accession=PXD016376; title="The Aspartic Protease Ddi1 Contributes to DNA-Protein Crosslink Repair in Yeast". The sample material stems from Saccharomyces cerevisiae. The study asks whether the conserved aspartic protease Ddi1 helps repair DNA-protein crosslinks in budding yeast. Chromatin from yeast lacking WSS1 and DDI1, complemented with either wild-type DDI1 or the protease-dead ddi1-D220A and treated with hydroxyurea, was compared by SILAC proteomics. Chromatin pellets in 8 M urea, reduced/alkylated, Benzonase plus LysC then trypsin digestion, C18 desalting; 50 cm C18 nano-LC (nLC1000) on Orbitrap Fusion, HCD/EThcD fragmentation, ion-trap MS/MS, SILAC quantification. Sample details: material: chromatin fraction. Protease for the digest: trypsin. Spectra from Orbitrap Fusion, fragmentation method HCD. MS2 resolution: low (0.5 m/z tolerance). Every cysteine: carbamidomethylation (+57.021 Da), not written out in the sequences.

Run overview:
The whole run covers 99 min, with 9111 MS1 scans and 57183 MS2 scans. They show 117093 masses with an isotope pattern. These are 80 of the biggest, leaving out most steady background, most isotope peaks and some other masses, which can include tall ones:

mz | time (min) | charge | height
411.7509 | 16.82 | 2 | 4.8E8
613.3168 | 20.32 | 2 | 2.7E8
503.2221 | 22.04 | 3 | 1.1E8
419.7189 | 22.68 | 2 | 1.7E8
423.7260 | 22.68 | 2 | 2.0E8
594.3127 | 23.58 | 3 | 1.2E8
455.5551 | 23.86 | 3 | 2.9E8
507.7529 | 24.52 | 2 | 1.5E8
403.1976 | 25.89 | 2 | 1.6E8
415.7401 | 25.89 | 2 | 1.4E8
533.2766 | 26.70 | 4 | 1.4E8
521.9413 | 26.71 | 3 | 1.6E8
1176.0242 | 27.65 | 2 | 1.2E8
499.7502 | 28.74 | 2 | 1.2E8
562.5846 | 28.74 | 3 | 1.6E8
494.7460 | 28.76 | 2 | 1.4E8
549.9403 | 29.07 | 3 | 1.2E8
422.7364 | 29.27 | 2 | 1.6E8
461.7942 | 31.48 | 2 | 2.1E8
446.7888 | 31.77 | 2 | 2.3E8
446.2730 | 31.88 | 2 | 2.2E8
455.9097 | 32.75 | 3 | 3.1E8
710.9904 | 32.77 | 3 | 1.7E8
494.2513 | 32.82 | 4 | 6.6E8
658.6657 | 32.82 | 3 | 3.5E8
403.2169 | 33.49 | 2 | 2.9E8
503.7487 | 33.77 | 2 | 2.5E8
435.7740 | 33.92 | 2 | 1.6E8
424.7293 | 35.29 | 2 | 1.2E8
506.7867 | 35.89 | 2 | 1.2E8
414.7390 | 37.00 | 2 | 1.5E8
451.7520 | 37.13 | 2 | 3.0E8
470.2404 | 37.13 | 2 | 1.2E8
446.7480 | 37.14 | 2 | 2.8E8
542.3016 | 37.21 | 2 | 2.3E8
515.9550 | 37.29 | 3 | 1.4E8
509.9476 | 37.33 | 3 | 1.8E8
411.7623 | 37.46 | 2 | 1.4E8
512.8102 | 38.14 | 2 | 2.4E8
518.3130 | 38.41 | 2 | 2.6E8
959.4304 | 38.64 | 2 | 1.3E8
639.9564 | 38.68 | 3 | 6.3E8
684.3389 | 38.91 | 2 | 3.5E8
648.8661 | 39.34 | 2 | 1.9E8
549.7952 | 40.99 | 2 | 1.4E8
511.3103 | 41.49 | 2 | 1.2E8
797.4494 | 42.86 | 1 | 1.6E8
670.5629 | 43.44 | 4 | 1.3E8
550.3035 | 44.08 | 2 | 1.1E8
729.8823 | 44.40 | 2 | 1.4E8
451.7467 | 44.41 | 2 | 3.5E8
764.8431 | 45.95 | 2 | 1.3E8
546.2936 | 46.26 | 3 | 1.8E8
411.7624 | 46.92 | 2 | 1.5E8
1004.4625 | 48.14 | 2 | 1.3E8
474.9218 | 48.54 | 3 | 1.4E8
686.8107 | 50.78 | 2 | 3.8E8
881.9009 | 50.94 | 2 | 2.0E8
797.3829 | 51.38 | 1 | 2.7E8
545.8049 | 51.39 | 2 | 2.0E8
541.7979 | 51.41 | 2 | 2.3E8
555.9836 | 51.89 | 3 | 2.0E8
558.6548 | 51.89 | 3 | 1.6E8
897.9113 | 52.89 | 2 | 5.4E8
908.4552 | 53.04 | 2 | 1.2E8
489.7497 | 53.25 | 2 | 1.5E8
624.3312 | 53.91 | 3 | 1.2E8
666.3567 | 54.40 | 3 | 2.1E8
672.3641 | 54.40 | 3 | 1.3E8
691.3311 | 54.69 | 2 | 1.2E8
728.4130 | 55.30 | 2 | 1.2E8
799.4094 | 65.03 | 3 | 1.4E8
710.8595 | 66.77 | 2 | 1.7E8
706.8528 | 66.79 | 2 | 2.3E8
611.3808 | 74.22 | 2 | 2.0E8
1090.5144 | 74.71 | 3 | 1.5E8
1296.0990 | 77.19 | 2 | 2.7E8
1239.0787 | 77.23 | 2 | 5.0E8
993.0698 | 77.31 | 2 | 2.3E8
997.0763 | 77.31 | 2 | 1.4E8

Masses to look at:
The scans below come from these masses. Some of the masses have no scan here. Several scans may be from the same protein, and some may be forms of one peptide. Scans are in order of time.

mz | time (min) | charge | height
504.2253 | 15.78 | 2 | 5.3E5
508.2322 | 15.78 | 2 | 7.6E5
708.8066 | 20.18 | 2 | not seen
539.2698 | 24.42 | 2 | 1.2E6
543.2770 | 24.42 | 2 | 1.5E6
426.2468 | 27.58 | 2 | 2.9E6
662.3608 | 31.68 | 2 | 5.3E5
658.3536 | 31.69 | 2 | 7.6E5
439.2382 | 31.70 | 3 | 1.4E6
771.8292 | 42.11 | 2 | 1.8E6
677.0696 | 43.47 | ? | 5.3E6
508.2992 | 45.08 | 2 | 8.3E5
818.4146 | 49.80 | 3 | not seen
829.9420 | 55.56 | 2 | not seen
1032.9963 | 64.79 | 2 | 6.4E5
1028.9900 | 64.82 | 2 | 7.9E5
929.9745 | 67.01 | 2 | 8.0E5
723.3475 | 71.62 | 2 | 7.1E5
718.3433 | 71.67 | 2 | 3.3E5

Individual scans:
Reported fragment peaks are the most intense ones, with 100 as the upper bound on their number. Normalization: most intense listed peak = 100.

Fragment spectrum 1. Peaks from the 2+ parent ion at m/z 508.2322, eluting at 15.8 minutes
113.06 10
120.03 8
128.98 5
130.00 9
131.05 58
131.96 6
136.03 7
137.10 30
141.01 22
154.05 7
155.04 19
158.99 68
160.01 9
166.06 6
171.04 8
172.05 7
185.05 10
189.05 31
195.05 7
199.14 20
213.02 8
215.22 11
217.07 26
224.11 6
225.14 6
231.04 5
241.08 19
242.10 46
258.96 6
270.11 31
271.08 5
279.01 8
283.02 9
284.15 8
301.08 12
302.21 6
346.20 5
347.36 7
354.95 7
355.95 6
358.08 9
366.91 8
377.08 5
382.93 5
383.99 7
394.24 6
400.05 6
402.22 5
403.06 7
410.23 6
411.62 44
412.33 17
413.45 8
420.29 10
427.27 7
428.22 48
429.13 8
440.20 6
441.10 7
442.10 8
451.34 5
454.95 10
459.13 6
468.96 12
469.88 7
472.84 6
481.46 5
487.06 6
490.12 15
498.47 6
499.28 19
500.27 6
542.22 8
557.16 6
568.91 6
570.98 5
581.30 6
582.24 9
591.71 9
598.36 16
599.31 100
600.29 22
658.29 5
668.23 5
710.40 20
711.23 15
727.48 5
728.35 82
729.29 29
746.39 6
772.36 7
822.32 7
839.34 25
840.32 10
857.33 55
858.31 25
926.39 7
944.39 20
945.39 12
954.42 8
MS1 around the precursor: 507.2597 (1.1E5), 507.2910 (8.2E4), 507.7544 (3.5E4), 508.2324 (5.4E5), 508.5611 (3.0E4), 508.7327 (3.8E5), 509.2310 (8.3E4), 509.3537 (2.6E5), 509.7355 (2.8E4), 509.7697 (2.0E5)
Candidate sequences:
1. ASEEGNWSK[+8.0142], probability 0.99
From: Methionine--tRNA ligase, cytoplasmic (MES1, P00958)
Peaks accounted for: 131.05 = a2 | 137.10 = y1-H2O | 141.01 = b2-H2O | 155.04 = y1 | 224.11 = y2-H2O | 225.14 = y2-NH3 | 242.10 = y2 | 270.11 = b3-H2O | 410.23 = y3-H2O | 428.22 = y3 | 429.13 = y3 isotope | 499.28 = p-H2O++ | 542.22 = y4 | 581.30 = y5-H2O | 582.24 = y5-NH3 | 599.31 = y5 | 600.29 = y5 isotope | 728.35 = y6 | 729.29 = y6 isotope | 839.34 = y7-H2O | 857.33 = y7 | 858.31 = y7 isotope | 926.39 = y8-H2O | 944.39 = y8 | 945.39 = y8 isotope

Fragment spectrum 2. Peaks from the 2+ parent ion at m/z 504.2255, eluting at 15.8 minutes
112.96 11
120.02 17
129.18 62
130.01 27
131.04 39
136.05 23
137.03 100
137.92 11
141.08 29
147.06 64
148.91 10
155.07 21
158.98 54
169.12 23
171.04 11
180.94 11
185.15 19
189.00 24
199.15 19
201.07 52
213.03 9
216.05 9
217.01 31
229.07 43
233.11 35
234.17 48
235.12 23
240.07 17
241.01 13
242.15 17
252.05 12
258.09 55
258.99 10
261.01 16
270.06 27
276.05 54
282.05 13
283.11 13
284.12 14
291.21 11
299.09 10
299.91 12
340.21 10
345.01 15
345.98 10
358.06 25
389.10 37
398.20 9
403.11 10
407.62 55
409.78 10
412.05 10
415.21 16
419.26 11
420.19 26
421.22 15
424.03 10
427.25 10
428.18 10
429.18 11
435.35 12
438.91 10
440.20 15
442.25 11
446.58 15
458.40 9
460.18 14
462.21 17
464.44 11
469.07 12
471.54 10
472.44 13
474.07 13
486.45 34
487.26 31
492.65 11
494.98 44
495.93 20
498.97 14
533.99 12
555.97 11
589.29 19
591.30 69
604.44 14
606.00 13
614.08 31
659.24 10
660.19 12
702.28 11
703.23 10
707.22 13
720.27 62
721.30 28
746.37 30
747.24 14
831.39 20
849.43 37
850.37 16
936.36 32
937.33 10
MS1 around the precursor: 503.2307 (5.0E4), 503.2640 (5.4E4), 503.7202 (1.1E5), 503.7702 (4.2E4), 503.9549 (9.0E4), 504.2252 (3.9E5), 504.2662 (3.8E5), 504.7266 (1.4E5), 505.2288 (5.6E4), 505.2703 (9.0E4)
Compared with scan 1, the neutral mass is about 8.01 Da lighter. Shifted by that mass: scan 1's y1 to 147.06, y2 to 234.17, y3 to 420.19, y5 to 591.30, y6 to 720.27.
Candidate sequences:
1. ASEEGNWSK, probability 0.99
From: Methionine--tRNA ligase, cytoplasmic (MES1, P00958)
Peaks accounted for: 131.04 = a2 | 141.08 = b2-H2O | 147.06 = y1 | 216.05 = y2-H2O | 234.17 = y2 | 270.06 = b3-H2O | 420.19 = y3 | 474.07 = b5 | 494.98 = p-H2O++ | 591.30 = y5 | 702.28 = y6-H2O | 720.27 = y6 | 721.30 = y6 isotope | 849.43 = y7 | 850.37 = y7 isotope | 936.36 = y8 | 937.33 = y8 isotope

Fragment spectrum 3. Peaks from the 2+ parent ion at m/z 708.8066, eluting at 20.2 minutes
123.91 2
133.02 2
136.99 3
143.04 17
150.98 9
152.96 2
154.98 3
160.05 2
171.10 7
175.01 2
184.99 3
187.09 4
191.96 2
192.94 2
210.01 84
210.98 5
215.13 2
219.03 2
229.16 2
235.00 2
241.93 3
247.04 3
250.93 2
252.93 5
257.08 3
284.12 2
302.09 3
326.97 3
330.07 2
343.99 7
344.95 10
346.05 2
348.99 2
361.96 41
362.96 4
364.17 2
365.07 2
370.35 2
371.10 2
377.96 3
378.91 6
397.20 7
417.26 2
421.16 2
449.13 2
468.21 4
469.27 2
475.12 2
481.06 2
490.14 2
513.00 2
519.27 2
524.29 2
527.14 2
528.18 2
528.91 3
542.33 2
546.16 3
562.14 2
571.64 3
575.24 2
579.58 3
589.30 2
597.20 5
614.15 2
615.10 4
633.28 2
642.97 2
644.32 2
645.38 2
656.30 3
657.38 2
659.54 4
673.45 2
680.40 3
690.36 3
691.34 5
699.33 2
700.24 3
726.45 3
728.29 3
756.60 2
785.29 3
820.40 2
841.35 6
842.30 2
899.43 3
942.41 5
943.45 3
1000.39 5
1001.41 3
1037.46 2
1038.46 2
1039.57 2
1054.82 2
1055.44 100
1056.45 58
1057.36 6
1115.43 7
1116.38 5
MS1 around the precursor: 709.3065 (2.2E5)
Candidate sequences:
1. AVMDTNENEEEK[+8.0142], probability 0.90
From: Flavin carrier protein 2 (FLC2, P39719)
Peaks accounted for: 143.04 = a2 | 154.98 = y1 | 171.10 = b2 | 302.09 = b3 | 417.26 = b4 | 490.14 = a5 | 542.33 = y4 | 656.30 = y5 | 785.29 = y6 | 899.43 = y7 | 1000.39 = y8 | 1001.41 = y8 isotope

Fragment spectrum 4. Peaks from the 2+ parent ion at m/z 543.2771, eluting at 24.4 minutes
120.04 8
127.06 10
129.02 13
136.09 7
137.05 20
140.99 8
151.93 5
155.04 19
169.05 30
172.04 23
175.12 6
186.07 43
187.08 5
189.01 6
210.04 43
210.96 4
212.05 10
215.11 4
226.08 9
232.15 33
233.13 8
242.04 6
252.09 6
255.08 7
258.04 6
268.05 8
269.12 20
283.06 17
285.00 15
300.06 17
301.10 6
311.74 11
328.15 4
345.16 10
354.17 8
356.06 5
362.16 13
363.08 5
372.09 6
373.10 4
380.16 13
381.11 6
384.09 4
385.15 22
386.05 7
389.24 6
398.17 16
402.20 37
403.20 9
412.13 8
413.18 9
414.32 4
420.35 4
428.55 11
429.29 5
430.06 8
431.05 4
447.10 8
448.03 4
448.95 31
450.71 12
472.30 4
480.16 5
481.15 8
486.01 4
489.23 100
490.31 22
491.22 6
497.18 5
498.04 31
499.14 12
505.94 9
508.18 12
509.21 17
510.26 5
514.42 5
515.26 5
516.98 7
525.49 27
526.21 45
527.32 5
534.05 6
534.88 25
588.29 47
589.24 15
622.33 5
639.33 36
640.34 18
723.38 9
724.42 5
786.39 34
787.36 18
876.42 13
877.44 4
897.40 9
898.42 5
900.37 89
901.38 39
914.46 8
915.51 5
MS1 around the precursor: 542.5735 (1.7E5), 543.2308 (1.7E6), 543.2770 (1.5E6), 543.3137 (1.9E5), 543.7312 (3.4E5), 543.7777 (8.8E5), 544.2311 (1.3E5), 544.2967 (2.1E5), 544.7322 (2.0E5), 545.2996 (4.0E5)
Candidate sequences:
1. GNQFLQENK[+8.0142], probability 0.99
From: Methionine--tRNA ligase, cytoplasmic (MES1, P00958)
Peaks accounted for: 120.04 = imm. F | 137.05 = y1-H2O | 155.04 = y1 or b2-NH3 | 172.04 = b2 | 252.09 = y2-NH3 | 269.12 = y2 | 283.06 = b3-NH3 | 300.06 = b3 | 380.16 = y3-H2O | 398.17 = y3 | 430.06 = b4-NH3 | 447.10 = b4 | 508.18 = y4-H2O | 509.21 = y4-NH3 | 510.26 = y4-NH3 isotope | 526.21 = y4 | 527.32 = y4 isotope | 622.33 = y5-NH3 | 639.33 = y5 | 640.34 = y5 isotope | 786.39 = y6 | 787.36 = y6 isotope | 897.40 = y7-NH3 | 898.42 = y7-NH3 isotope | 914.46 = y7 | 915.51 = y7 isotope

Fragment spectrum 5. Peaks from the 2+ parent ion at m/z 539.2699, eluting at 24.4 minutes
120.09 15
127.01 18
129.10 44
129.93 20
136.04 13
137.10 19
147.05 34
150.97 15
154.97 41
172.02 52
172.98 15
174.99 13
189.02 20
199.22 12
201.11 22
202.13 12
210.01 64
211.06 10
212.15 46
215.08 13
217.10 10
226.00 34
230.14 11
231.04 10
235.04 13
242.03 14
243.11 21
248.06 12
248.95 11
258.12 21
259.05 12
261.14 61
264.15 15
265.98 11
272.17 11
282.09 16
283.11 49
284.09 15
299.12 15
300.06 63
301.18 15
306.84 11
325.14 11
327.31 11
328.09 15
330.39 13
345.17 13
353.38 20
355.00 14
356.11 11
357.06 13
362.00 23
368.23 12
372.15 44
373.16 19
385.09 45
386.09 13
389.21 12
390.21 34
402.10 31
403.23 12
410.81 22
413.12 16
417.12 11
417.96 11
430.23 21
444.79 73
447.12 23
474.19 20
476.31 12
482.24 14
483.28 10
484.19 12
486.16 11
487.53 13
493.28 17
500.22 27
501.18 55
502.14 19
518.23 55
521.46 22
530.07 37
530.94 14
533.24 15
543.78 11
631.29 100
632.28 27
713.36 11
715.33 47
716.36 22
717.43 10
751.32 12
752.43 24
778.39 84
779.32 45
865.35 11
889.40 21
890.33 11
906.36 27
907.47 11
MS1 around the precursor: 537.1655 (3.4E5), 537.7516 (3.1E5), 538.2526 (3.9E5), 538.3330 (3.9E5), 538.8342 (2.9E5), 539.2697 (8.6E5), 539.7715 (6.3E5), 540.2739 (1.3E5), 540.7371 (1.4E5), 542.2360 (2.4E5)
Relative to scan 4, the neutral mass is about 8.01 Da lighter. The peaks in common include scan 4's b2, b3 and b4. Shifted by that mass: that scan's y2 to 261.14, y3 to 390.21, y4 to 518.23, y5 to 631.29, y6 to 778.39.
Candidate sequences:
1. GNQFLQENK, probability 0.99
From: Methionine--tRNA ligase, cytoplasmic (MES1, P00958)
Peaks accounted for: 120.09 = imm. F | 129.10 = y1-H2O | 147.05 = y1 | 154.97 = b2-NH3 | 172.02 = b2 | 243.11 = y2-H2O | 261.14 = y2 | 272.17 = a3 | 282.09 = b3-H2O | 283.11 = b3-NH3 | 300.06 = b3 | 390.21 = y3 | 447.12 = b4 | 500.22 = y4-H2O | 518.23 = y4 | 530.07 = p-H2O++ | 631.29 = y5 | 632.28 = y5 isotope | 778.39 = y6 | 779.32 = y6 isotope | 889.40 = y7-NH3 | 890.33 = y7-NH3 isotope | 906.36 = y7 | 907.47 = y7 isotope

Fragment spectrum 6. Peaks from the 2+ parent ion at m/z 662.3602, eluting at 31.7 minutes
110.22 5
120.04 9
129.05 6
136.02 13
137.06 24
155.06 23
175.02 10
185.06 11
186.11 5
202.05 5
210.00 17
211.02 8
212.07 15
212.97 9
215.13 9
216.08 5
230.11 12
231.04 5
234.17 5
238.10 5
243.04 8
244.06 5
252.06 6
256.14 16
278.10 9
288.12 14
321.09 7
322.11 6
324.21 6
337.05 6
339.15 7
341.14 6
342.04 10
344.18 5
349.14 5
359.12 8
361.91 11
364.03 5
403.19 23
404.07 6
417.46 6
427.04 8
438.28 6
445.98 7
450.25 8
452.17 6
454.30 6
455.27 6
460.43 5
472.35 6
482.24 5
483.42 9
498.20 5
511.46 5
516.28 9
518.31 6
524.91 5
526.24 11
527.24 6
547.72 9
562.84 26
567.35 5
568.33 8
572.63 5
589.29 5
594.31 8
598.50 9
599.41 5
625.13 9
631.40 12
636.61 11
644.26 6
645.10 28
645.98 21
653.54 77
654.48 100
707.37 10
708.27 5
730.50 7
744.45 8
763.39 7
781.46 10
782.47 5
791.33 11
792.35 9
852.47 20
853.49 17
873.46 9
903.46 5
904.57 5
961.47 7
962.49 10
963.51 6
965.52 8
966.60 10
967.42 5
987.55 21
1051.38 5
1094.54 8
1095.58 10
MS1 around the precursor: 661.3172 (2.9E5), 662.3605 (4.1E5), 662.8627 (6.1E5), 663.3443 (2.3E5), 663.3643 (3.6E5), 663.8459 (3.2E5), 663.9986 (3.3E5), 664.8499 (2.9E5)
Candidate sequences:
1. QTEIAQHIFTK[+8.0142], probability 0.99
From: Methionine--tRNA ligase, cytoplasmic (MES1, P00958)
Peaks accounted for: 120.04 = imm. F | 137.06 = y1-H2O | 155.06 = y1 | 202.05 = a2 | 212.07 = b2-H2O | 230.11 = b2 | 238.10 = y2-H2O | 256.14 = y2 | 341.14 = b3-H2O | 342.04 = b3-NH3 | 359.12 = b3 | 403.19 = y3 | 404.07 = y3 isotope | 454.30 = b4-H2O | 472.35 = b4 | 483.42 = y8++ | 516.28 = y4 | 526.24 = b5-NH3 | 547.72 = y9++ | 598.50 = y10++ | 653.54 = p-H2O++ | 763.39 = y6-H2O | 781.46 = y6 | 782.47 = y6 isotope | 791.33 = b7-NH3 | 852.47 = y7 | 903.46 = b8-H2O | 965.52 = y8 | 1094.54 = y9

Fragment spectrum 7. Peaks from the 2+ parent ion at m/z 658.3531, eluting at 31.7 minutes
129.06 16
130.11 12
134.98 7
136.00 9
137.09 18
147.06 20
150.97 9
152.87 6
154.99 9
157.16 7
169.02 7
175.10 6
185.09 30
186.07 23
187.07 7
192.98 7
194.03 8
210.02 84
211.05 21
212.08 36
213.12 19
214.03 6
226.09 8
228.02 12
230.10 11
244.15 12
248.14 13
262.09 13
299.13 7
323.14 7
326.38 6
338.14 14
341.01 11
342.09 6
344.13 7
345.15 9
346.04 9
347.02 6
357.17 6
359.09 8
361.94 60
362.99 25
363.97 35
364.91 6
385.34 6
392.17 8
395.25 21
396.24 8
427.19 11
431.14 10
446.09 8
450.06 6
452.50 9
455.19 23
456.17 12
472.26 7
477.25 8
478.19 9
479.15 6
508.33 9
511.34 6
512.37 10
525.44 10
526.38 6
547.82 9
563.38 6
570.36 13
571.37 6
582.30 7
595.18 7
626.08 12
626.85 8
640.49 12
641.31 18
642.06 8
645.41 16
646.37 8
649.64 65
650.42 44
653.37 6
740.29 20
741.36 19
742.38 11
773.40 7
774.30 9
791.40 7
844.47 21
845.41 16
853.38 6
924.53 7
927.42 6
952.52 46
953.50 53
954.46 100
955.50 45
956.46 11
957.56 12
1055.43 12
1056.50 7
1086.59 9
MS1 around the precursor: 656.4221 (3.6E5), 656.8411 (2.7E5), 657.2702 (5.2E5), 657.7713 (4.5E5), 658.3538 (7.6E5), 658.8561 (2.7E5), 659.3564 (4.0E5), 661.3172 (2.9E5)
Compared with scan 6, this peptide measures about 8.01 Da lighter. The peaks in common include scan 6's b2, b3 and b4. Shifted by that mass: that scan's y1 to 147.06, y2 to 248.14, y3 to 395.25, y4 to 508.33, y6 to 773.40.
Candidate sequences:
1. QTEIAQHIFTK, probability 0.99
From: Methionine--tRNA ligase, cytoplasmic (MES1, P00958)
Peaks accounted for: 129.06 = y1-H2O | 147.06 = y1 | 212.08 = b2-H2O | 230.10 = b2 | 248.14 = y2 | 359.09 = b3 | 395.25 = y3 | 396.24 = y3 isotope | 455.19 = b4-NH3 | 472.26 = b4 | 508.33 = y4 | 645.41 = y5 | 646.37 = y5 isotope | 649.64 = p-H2O++ | 653.37 = b6-H2O | 773.40 = y6 | 791.40 = b7-NH3 | 844.47 = y7 | 957.56 = y8 | 1086.59 = y9

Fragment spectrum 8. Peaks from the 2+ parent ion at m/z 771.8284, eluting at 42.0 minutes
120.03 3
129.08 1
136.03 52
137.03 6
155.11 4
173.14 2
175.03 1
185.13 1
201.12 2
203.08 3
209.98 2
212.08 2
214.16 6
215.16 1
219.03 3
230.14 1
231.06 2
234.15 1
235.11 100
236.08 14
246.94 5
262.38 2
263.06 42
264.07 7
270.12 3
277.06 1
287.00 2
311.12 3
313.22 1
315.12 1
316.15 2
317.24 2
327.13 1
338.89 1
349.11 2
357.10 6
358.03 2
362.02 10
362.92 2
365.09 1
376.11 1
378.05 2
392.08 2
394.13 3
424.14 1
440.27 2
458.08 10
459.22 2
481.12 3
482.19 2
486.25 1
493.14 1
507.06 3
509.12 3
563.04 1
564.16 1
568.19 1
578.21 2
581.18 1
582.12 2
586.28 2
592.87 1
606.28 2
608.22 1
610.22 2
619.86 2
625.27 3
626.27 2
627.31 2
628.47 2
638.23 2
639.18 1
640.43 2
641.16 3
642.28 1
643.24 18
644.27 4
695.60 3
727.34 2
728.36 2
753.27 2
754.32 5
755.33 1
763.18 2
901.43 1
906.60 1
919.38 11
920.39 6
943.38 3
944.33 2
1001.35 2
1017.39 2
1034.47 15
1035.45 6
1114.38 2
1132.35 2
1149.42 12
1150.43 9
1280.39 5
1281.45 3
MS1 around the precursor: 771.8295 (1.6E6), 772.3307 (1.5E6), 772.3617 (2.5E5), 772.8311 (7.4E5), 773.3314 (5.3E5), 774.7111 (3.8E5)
Candidate sequences:
1. YVMDDFEGQTSDK[+8.0142], probability 0.99
From: Methionine--tRNA ligase, cytoplasmic (MES1, P00958)
Peaks accounted for: 120.03 = imm. F | 155.11 = y1 | 235.11 = a2 | 263.06 = b2 | 270.12 = y2 | 357.10 = y3 | 358.03 = y3 isotope | 394.13 = b3 | 458.08 = y4 | 459.22 = y4 isotope | 481.12 = a4 | 509.12 = b4 | 586.28 = y5 | 625.27 = y6-H2O | 643.24 = y6 | 644.27 = y6 isotope | 754.32 = y7-H2O | 919.38 = y8 | 920.39 = y8 isotope | 1034.47 = y9 | 1035.45 = y9 isotope | 1149.42 = y10 | 1150.43 = y10 isotope | 1280.39 = y11 | 1281.45 = y11 isotope

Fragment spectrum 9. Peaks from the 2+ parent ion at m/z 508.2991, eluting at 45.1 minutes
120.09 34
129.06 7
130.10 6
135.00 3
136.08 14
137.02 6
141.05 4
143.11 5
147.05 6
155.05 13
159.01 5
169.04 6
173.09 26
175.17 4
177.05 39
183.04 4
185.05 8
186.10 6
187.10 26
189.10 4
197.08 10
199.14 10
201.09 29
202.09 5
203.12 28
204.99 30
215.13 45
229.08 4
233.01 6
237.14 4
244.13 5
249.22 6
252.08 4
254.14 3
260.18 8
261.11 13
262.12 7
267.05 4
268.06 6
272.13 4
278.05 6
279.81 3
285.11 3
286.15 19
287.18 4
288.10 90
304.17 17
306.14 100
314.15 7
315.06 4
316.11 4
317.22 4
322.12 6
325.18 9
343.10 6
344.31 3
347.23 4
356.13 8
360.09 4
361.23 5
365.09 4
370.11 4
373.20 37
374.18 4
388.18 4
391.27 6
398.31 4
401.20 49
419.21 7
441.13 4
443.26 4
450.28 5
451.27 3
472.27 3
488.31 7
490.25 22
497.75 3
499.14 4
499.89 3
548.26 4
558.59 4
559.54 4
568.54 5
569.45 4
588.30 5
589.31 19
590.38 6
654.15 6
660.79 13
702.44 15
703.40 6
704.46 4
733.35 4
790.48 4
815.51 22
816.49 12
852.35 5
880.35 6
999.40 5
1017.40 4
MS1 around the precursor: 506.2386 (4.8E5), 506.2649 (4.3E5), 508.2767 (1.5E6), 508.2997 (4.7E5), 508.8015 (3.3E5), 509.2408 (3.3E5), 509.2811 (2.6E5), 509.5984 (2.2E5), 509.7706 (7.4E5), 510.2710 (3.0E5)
Candidate sequences:
1. AELLTYGLK[+8.0142], probability 0.90
From: Flavin carrier protein 2 (FLC2, P39719)
Peaks accounted for: 136.08 = imm. Y | 155.05 = y1 | 173.09 = a2 | 183.04 = b2-H2O | 201.09 = b2 | 286.15 = a3 | 314.15 = b3 | 325.18 = y3 | 488.31 = y4 | 589.31 = y5 | 590.38 = y5 isotope | 702.44 = y6 | 703.40 = y6 isotope | 815.51 = y7 | 816.49 = y7 isotope

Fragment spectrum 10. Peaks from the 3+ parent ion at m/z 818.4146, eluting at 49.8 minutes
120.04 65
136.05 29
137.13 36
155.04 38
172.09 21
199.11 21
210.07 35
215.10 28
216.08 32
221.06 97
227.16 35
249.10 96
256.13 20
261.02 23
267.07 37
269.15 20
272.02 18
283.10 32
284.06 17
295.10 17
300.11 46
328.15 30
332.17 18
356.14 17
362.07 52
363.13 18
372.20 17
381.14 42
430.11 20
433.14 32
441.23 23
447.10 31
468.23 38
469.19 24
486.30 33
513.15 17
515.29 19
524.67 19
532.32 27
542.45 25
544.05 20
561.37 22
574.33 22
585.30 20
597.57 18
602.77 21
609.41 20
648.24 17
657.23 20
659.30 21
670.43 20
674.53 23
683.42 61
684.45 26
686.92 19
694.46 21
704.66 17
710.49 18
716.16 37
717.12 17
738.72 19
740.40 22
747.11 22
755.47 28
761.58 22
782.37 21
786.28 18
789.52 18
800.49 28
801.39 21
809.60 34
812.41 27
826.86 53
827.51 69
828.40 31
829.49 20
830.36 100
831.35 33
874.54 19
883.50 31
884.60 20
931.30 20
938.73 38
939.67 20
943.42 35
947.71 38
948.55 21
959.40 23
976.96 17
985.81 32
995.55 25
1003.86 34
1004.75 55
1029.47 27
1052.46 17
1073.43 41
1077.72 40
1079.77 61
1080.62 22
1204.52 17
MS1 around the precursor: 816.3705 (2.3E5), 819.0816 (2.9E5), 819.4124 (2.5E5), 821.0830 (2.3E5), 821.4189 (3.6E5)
Relative to scan 4, this peptide measures about 1367.68 Da heavier. The peaks in common include that scan's b2, b3 and b4.
Candidate sequences:
1. GNQFLQENK[+8.0142]LDNTLFSQSPEK[+8.0142], probability 0.99
From: Methionine--tRNA ligase, cytoplasmic (MES1, P00958)
Peaks accounted for: 120.04 = imm. F | 137.13 = y1-H2O | 155.04 = y1 | 172.09 = b2 | 283.10 = b3-NH3 | 300.11 = b3 | 381.14 = y3 | 430.11 = b4-NH3 | 447.10 = b4 | 468.23 = y4 | 648.24 = b11++ | 683.42 = y6 | 684.45 = y6 isotope | 830.36 = y7 | 831.35 = y7 isotope | 883.50 = y15++ | 931.30 = b8 | 943.42 = y8 | 947.71 = y16++ | 1003.86 = y17++ | 1077.72 = y18++

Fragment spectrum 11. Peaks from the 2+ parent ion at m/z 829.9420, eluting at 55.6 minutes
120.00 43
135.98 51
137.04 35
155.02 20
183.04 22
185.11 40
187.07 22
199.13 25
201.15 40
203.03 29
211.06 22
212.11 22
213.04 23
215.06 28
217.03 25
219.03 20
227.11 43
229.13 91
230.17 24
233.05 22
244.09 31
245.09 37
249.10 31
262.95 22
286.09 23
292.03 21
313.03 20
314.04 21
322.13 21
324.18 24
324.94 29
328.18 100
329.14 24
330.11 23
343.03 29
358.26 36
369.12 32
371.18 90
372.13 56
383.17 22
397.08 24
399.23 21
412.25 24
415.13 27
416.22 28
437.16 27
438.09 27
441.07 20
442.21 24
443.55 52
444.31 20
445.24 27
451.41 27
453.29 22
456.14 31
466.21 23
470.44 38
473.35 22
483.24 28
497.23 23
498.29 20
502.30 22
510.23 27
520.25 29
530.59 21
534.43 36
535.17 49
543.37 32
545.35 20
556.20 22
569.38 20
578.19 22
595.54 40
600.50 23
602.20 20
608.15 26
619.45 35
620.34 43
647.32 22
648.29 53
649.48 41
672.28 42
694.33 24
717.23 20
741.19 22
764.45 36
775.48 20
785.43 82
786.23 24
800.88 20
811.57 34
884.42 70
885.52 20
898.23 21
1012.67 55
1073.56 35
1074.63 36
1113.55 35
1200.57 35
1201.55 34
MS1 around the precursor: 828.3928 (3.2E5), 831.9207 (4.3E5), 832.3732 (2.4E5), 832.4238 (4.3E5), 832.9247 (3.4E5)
Candidate sequences:
1. IDVMSTQVIESSITK[+8.0142], probability 0.99
From: Flavin carrier protein 2 (FLC2, P39719)
Peaks accounted for: 155.02 = y1 | 201.15 = a2 | 211.06 = b2-H2O | 229.13 = b2 | 328.18 = b3 | 369.12 = y3 | 441.07 = b4-H2O | 456.14 = y4 | 543.37 = y5 | 647.32 = b6 | 672.28 = y6 | 775.48 = b7 | 785.43 = y7 | 786.23 = y7 isotope | 884.42 = y8 | 885.52 = y8 isotope | 1012.67 = y9 | 1113.55 = y10 | 1200.57 = y11

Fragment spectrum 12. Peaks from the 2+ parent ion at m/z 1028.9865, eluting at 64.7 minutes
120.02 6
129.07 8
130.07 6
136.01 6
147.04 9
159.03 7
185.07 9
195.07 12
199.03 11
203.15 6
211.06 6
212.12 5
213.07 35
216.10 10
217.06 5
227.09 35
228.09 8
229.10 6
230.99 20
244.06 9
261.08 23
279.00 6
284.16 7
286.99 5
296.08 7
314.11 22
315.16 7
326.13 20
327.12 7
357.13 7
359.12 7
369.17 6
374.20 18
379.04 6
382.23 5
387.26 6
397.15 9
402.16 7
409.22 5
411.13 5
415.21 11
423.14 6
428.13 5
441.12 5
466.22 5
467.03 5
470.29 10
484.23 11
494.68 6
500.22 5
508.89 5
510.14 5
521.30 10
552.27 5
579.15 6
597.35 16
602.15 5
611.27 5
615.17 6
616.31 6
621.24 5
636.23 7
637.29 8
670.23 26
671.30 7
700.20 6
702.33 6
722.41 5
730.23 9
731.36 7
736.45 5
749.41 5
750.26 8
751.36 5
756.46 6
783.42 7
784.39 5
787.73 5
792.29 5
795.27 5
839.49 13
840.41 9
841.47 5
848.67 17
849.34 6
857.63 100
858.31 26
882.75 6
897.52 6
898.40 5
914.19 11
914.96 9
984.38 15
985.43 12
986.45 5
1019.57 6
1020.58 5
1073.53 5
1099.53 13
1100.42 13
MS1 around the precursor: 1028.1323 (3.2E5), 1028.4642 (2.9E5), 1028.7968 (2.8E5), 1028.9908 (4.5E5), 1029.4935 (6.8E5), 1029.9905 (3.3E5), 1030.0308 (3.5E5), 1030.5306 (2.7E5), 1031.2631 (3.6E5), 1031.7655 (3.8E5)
Candidate sequences:
1. ETLPESTSLDSFNDFLNK, probability 0.99
From: Mitochondrial acidic protein MAM33 (MAM33, P40513)
Peaks accounted for: 120.02 = imm. F | 129.07 = y1-H2O | 147.04 = y1 | 203.15 = a2 | 213.07 = b2-H2O | 230.99 = b2 | 244.06 = y2-NH3 | 261.08 = y2 | 326.13 = b3-H2O | 357.13 = y3-NH3 | 374.20 = y3 | 423.14 = b4-H2O | 441.12 = b4 | 521.30 = y4 | 552.27 = b5-H2O | 636.23 = y5 | 730.23 = a7 | 750.26 = y6 | 751.36 = y6 isotope | 857.63 = y15++ | 897.52 = y7 | 914.19 = y16++ | 984.38 = y8 | 1073.53 = b10 | 1099.53 = y9

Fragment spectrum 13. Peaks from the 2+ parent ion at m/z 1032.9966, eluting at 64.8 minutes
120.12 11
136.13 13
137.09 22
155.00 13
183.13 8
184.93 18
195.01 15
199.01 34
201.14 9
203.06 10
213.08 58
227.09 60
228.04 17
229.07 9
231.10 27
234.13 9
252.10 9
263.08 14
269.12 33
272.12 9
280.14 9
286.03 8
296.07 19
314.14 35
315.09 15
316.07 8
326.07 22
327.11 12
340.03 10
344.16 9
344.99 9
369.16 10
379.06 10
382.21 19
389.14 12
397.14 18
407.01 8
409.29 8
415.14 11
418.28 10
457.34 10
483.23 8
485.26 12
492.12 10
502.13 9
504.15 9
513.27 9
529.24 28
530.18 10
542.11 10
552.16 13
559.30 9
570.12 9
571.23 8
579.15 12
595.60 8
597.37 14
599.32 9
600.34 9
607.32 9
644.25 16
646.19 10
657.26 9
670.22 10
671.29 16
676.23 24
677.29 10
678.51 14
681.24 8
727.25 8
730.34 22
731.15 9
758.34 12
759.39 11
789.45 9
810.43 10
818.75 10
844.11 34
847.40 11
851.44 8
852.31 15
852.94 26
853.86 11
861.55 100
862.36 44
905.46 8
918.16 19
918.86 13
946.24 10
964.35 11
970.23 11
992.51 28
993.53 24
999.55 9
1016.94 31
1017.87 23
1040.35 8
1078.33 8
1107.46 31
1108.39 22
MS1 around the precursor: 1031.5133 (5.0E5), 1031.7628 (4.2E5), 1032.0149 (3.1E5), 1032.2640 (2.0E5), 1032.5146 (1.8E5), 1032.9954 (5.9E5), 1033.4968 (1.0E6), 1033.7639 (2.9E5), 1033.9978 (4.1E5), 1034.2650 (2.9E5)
Against scan 12, the neutral mass is about 8.02 Da heavier. The peaks in common include that scan's b2. Moved by the same mass: that scan's y1 to 155.00, y2 to 269.12, y3 to 382.21, y4 to 529.24, y5 to 644.25.
Candidate sequences:
1. ETLPESTSLDSFNDFLNK[+8.0142], probability 0.99
From: Mitochondrial acidic protein MAM33 (MAM33, P40513)
Peaks accounted for: 120.12 = imm. F | 137.09 = y1-H2O | 155.00 = y1 | 203.06 = a2 | 213.08 = b2-H2O | 231.10 = b2 | 252.10 = y2-NH3 | 269.12 = y2 | 326.07 = b3-H2O | 344.16 = b3 | 382.21 = y3 | 529.24 = y4 | 530.18 = y4 isotope | 552.16 = b5-H2O | 644.25 = y5 | 657.26 = b6 | 730.34 = a7 | 758.34 = b7 or y6 | 861.55 = y15++ | 905.46 = y7 | 992.51 = y8 | 1107.46 = y9 | 1108.39 = y9 isotope

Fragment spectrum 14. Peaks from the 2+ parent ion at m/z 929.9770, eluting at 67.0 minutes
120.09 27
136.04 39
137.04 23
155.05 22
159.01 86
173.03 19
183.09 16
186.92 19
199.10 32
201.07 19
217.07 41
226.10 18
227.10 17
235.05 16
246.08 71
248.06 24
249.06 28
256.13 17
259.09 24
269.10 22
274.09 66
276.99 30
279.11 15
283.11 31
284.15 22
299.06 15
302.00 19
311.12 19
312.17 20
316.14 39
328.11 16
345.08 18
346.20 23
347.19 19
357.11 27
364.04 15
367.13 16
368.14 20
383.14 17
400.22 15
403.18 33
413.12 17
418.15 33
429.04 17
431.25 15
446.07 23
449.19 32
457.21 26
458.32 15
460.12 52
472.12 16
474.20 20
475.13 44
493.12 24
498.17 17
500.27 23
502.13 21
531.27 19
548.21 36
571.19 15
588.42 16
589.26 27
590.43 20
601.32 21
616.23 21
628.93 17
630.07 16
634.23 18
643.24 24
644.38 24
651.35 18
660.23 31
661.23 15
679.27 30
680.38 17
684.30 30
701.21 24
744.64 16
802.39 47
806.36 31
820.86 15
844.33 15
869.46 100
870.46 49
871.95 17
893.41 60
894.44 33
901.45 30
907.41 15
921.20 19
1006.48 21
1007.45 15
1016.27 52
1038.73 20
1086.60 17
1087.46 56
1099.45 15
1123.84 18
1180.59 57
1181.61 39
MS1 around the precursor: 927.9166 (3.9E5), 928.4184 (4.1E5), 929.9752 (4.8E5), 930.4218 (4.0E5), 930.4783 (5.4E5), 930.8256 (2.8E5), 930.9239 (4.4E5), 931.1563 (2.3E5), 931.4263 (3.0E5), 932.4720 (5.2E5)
Candidate sequences:
1. EFSEWPTIPQLYVNK[+8.0142], probability 0.99
From: Monothiol glutaredoxin-5, mitochondrial (GRX5, Q02784)
Peaks accounted for: 120.09 = imm. F | 136.04 = imm. Y | 155.05 = y1 | 159.01 = imm. W | 249.06 = a2 | 259.09 = b2-H2O | 269.10 = y2 | 276.99 = b2 | 346.20 = b3-H2O | 364.04 = b3 | 368.14 = y3 | 475.13 = b4-H2O | 493.12 = b4 | 531.27 = y4 | 644.38 = y5 | 679.27 = b5 | 680.38 = b5 isotope | 869.46 = y7 | 870.46 = y7 isotope | 921.20 = p-H2O++ | 1087.46 = b9 | 1180.59 = y10 | 1181.61 = y10 isotope

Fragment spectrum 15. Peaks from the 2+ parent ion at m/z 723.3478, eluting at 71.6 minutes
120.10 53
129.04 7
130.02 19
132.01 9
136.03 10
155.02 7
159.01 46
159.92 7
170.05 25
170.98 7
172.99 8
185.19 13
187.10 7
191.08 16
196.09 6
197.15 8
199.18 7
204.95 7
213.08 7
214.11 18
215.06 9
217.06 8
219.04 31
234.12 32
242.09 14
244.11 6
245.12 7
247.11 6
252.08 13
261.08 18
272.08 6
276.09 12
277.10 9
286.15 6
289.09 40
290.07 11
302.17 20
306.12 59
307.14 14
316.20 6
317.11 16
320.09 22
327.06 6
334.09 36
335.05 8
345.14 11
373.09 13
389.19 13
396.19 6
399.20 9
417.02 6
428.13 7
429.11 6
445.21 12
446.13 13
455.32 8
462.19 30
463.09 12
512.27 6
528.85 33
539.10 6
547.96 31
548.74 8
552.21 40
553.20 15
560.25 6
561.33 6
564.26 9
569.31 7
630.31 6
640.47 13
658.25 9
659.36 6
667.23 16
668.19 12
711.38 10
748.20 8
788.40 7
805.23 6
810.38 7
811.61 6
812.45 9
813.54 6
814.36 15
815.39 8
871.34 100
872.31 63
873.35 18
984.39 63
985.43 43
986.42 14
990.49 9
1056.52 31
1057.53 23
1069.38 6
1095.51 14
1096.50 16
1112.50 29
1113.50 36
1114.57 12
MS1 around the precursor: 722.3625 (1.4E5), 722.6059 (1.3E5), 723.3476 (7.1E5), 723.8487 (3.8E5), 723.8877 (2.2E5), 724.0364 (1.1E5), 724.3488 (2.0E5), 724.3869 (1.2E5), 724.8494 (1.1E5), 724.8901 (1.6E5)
Candidate sequences:
1. WFQIGFDYFGR[+10.0083], probability 0.99
From: Methionine--tRNA ligase, cytoplasmic (MES1, P00958)
Peaks accounted for: 120.10 = imm. F | 136.03 = imm. Y | 185.19 = y1 | 242.09 = y2 | 306.12 = a2 | 316.20 = b2-H2O | 334.09 = b2 | 389.19 = y3 | 445.21 = b3-NH3 | 462.19 = b3 | 463.09 = b3 isotope | 552.21 = y4 | 553.20 = y4 isotope | 630.31 = y10++ | 667.23 = y5 | 814.36 = y6 | 815.39 = y6 isotope | 871.34 = y7 | 872.31 = y7 isotope | 984.39 = y8 | 985.43 = y8 isotope | 1095.51 = y9-NH3 | 1112.50 = y9

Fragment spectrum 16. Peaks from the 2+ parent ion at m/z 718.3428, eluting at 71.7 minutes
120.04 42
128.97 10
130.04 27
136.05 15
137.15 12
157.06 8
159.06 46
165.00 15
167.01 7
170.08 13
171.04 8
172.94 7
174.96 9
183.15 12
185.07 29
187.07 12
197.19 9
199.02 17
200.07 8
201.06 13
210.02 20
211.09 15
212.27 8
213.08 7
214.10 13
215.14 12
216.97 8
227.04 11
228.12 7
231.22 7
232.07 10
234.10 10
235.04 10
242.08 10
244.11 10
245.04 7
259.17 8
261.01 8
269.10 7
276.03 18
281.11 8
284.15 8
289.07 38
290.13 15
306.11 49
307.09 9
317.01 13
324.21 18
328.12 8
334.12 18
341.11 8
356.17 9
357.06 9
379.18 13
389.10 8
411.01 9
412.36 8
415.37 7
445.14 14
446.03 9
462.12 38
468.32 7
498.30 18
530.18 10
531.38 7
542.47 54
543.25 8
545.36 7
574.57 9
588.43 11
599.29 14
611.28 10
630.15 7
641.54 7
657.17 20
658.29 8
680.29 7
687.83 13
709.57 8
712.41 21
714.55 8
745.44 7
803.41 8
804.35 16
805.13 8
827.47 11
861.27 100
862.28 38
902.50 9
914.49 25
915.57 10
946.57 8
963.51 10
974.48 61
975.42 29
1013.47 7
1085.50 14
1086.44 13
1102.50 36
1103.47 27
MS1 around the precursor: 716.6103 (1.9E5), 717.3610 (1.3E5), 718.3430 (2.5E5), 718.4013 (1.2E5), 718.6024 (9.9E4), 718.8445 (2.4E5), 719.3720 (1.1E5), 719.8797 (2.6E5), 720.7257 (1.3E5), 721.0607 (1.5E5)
Against scan 15, the neutral mass is about 10.01 Da lighter. Shared peaks include that scan's b2 and b3. Shifted by that mass: that scan's y1 to 174.96, y2 to 232.07, y3 to 379.18, y5 to 657.17, y6 to 804.35.
Candidate sequences:
1. WFQIGFDYFGR, probability 0.99
From: Methionine--tRNA ligase, cytoplasmic (MES1, P00958)
Peaks accounted for: 120.04 = imm. F | 136.05 = imm. Y | 157.06 = y1-H2O | 174.96 = y1 | 214.10 = y2-H2O | 232.07 = y2 | 306.11 = a2 | 334.12 = b2 | 379.18 = y3 | 445.14 = b3-NH3 | 462.12 = b3 | 657.17 = y5 | 658.29 = y5 isotope | 804.35 = y6 | 861.27 = y7 | 862.28 = y7 isotope | 974.48 = y8 | 975.42 = y8 isotope | 1085.50 = y9-NH3 | 1102.50 = y9 | 1103.47 = y9 isotope

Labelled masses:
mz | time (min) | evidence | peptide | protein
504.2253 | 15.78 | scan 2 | ASEEGNWSK | MES1
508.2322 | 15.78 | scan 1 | ASEEGNWSK[+8.0142] | MES1
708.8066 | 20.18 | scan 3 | AVMDTNENEEEK[+8.0142] | FLC2
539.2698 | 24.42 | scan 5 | GNQFLQENK | MES1
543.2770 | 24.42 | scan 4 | GNQFLQENK[+8.0142] | MES1
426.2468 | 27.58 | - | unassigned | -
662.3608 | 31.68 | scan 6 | QTEIAQHIFTK[+8.0142] | MES1
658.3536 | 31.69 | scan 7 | QTEIAQHIFTK | MES1
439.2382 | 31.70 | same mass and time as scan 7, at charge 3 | QTEIAQHIFTK | MES1
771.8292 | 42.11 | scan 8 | YVMDDFEGQTSDK[+8.0142] | MES1
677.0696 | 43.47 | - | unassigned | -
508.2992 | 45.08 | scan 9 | AELLTYGLK[+8.0142] | FLC2
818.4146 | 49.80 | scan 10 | GNQFLQENK[+8.0142]LDNTLFSQSPEK[+8.0142] | MES1
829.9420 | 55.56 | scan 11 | IDVMSTQVIESSITK[+8.0142] | FLC2
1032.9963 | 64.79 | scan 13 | ETLPESTSLDSFNDFLNK[+8.0142] | MAM33
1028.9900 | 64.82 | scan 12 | ETLPESTSLDSFNDFLNK | MAM33
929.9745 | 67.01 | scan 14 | EFSEWPTIPQLYVNK[+8.0142] | GRX5
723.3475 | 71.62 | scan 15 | WFQIGFDYFGR[+10.0083] | MES1
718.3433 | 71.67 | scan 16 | WFQIGFDYFGR | MES1

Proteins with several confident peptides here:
- Scans 1, 2, 4, 5, 6, 7, 8, 10, 15 and 16: 6 peptides of Methionine--tRNA ligase, cytoplasmic (MES1, P00958). These scans cover residues 67-79, 278-288, 294-304, 400-408 and 649-669 of its 751 residues.
- Scans 3, 9 and 11: 3 peptides of Flavin carrier protein 2 (FLC2, P39719). These scans cover residues 86-94, 118-132 and 651-662 of its 783 residues.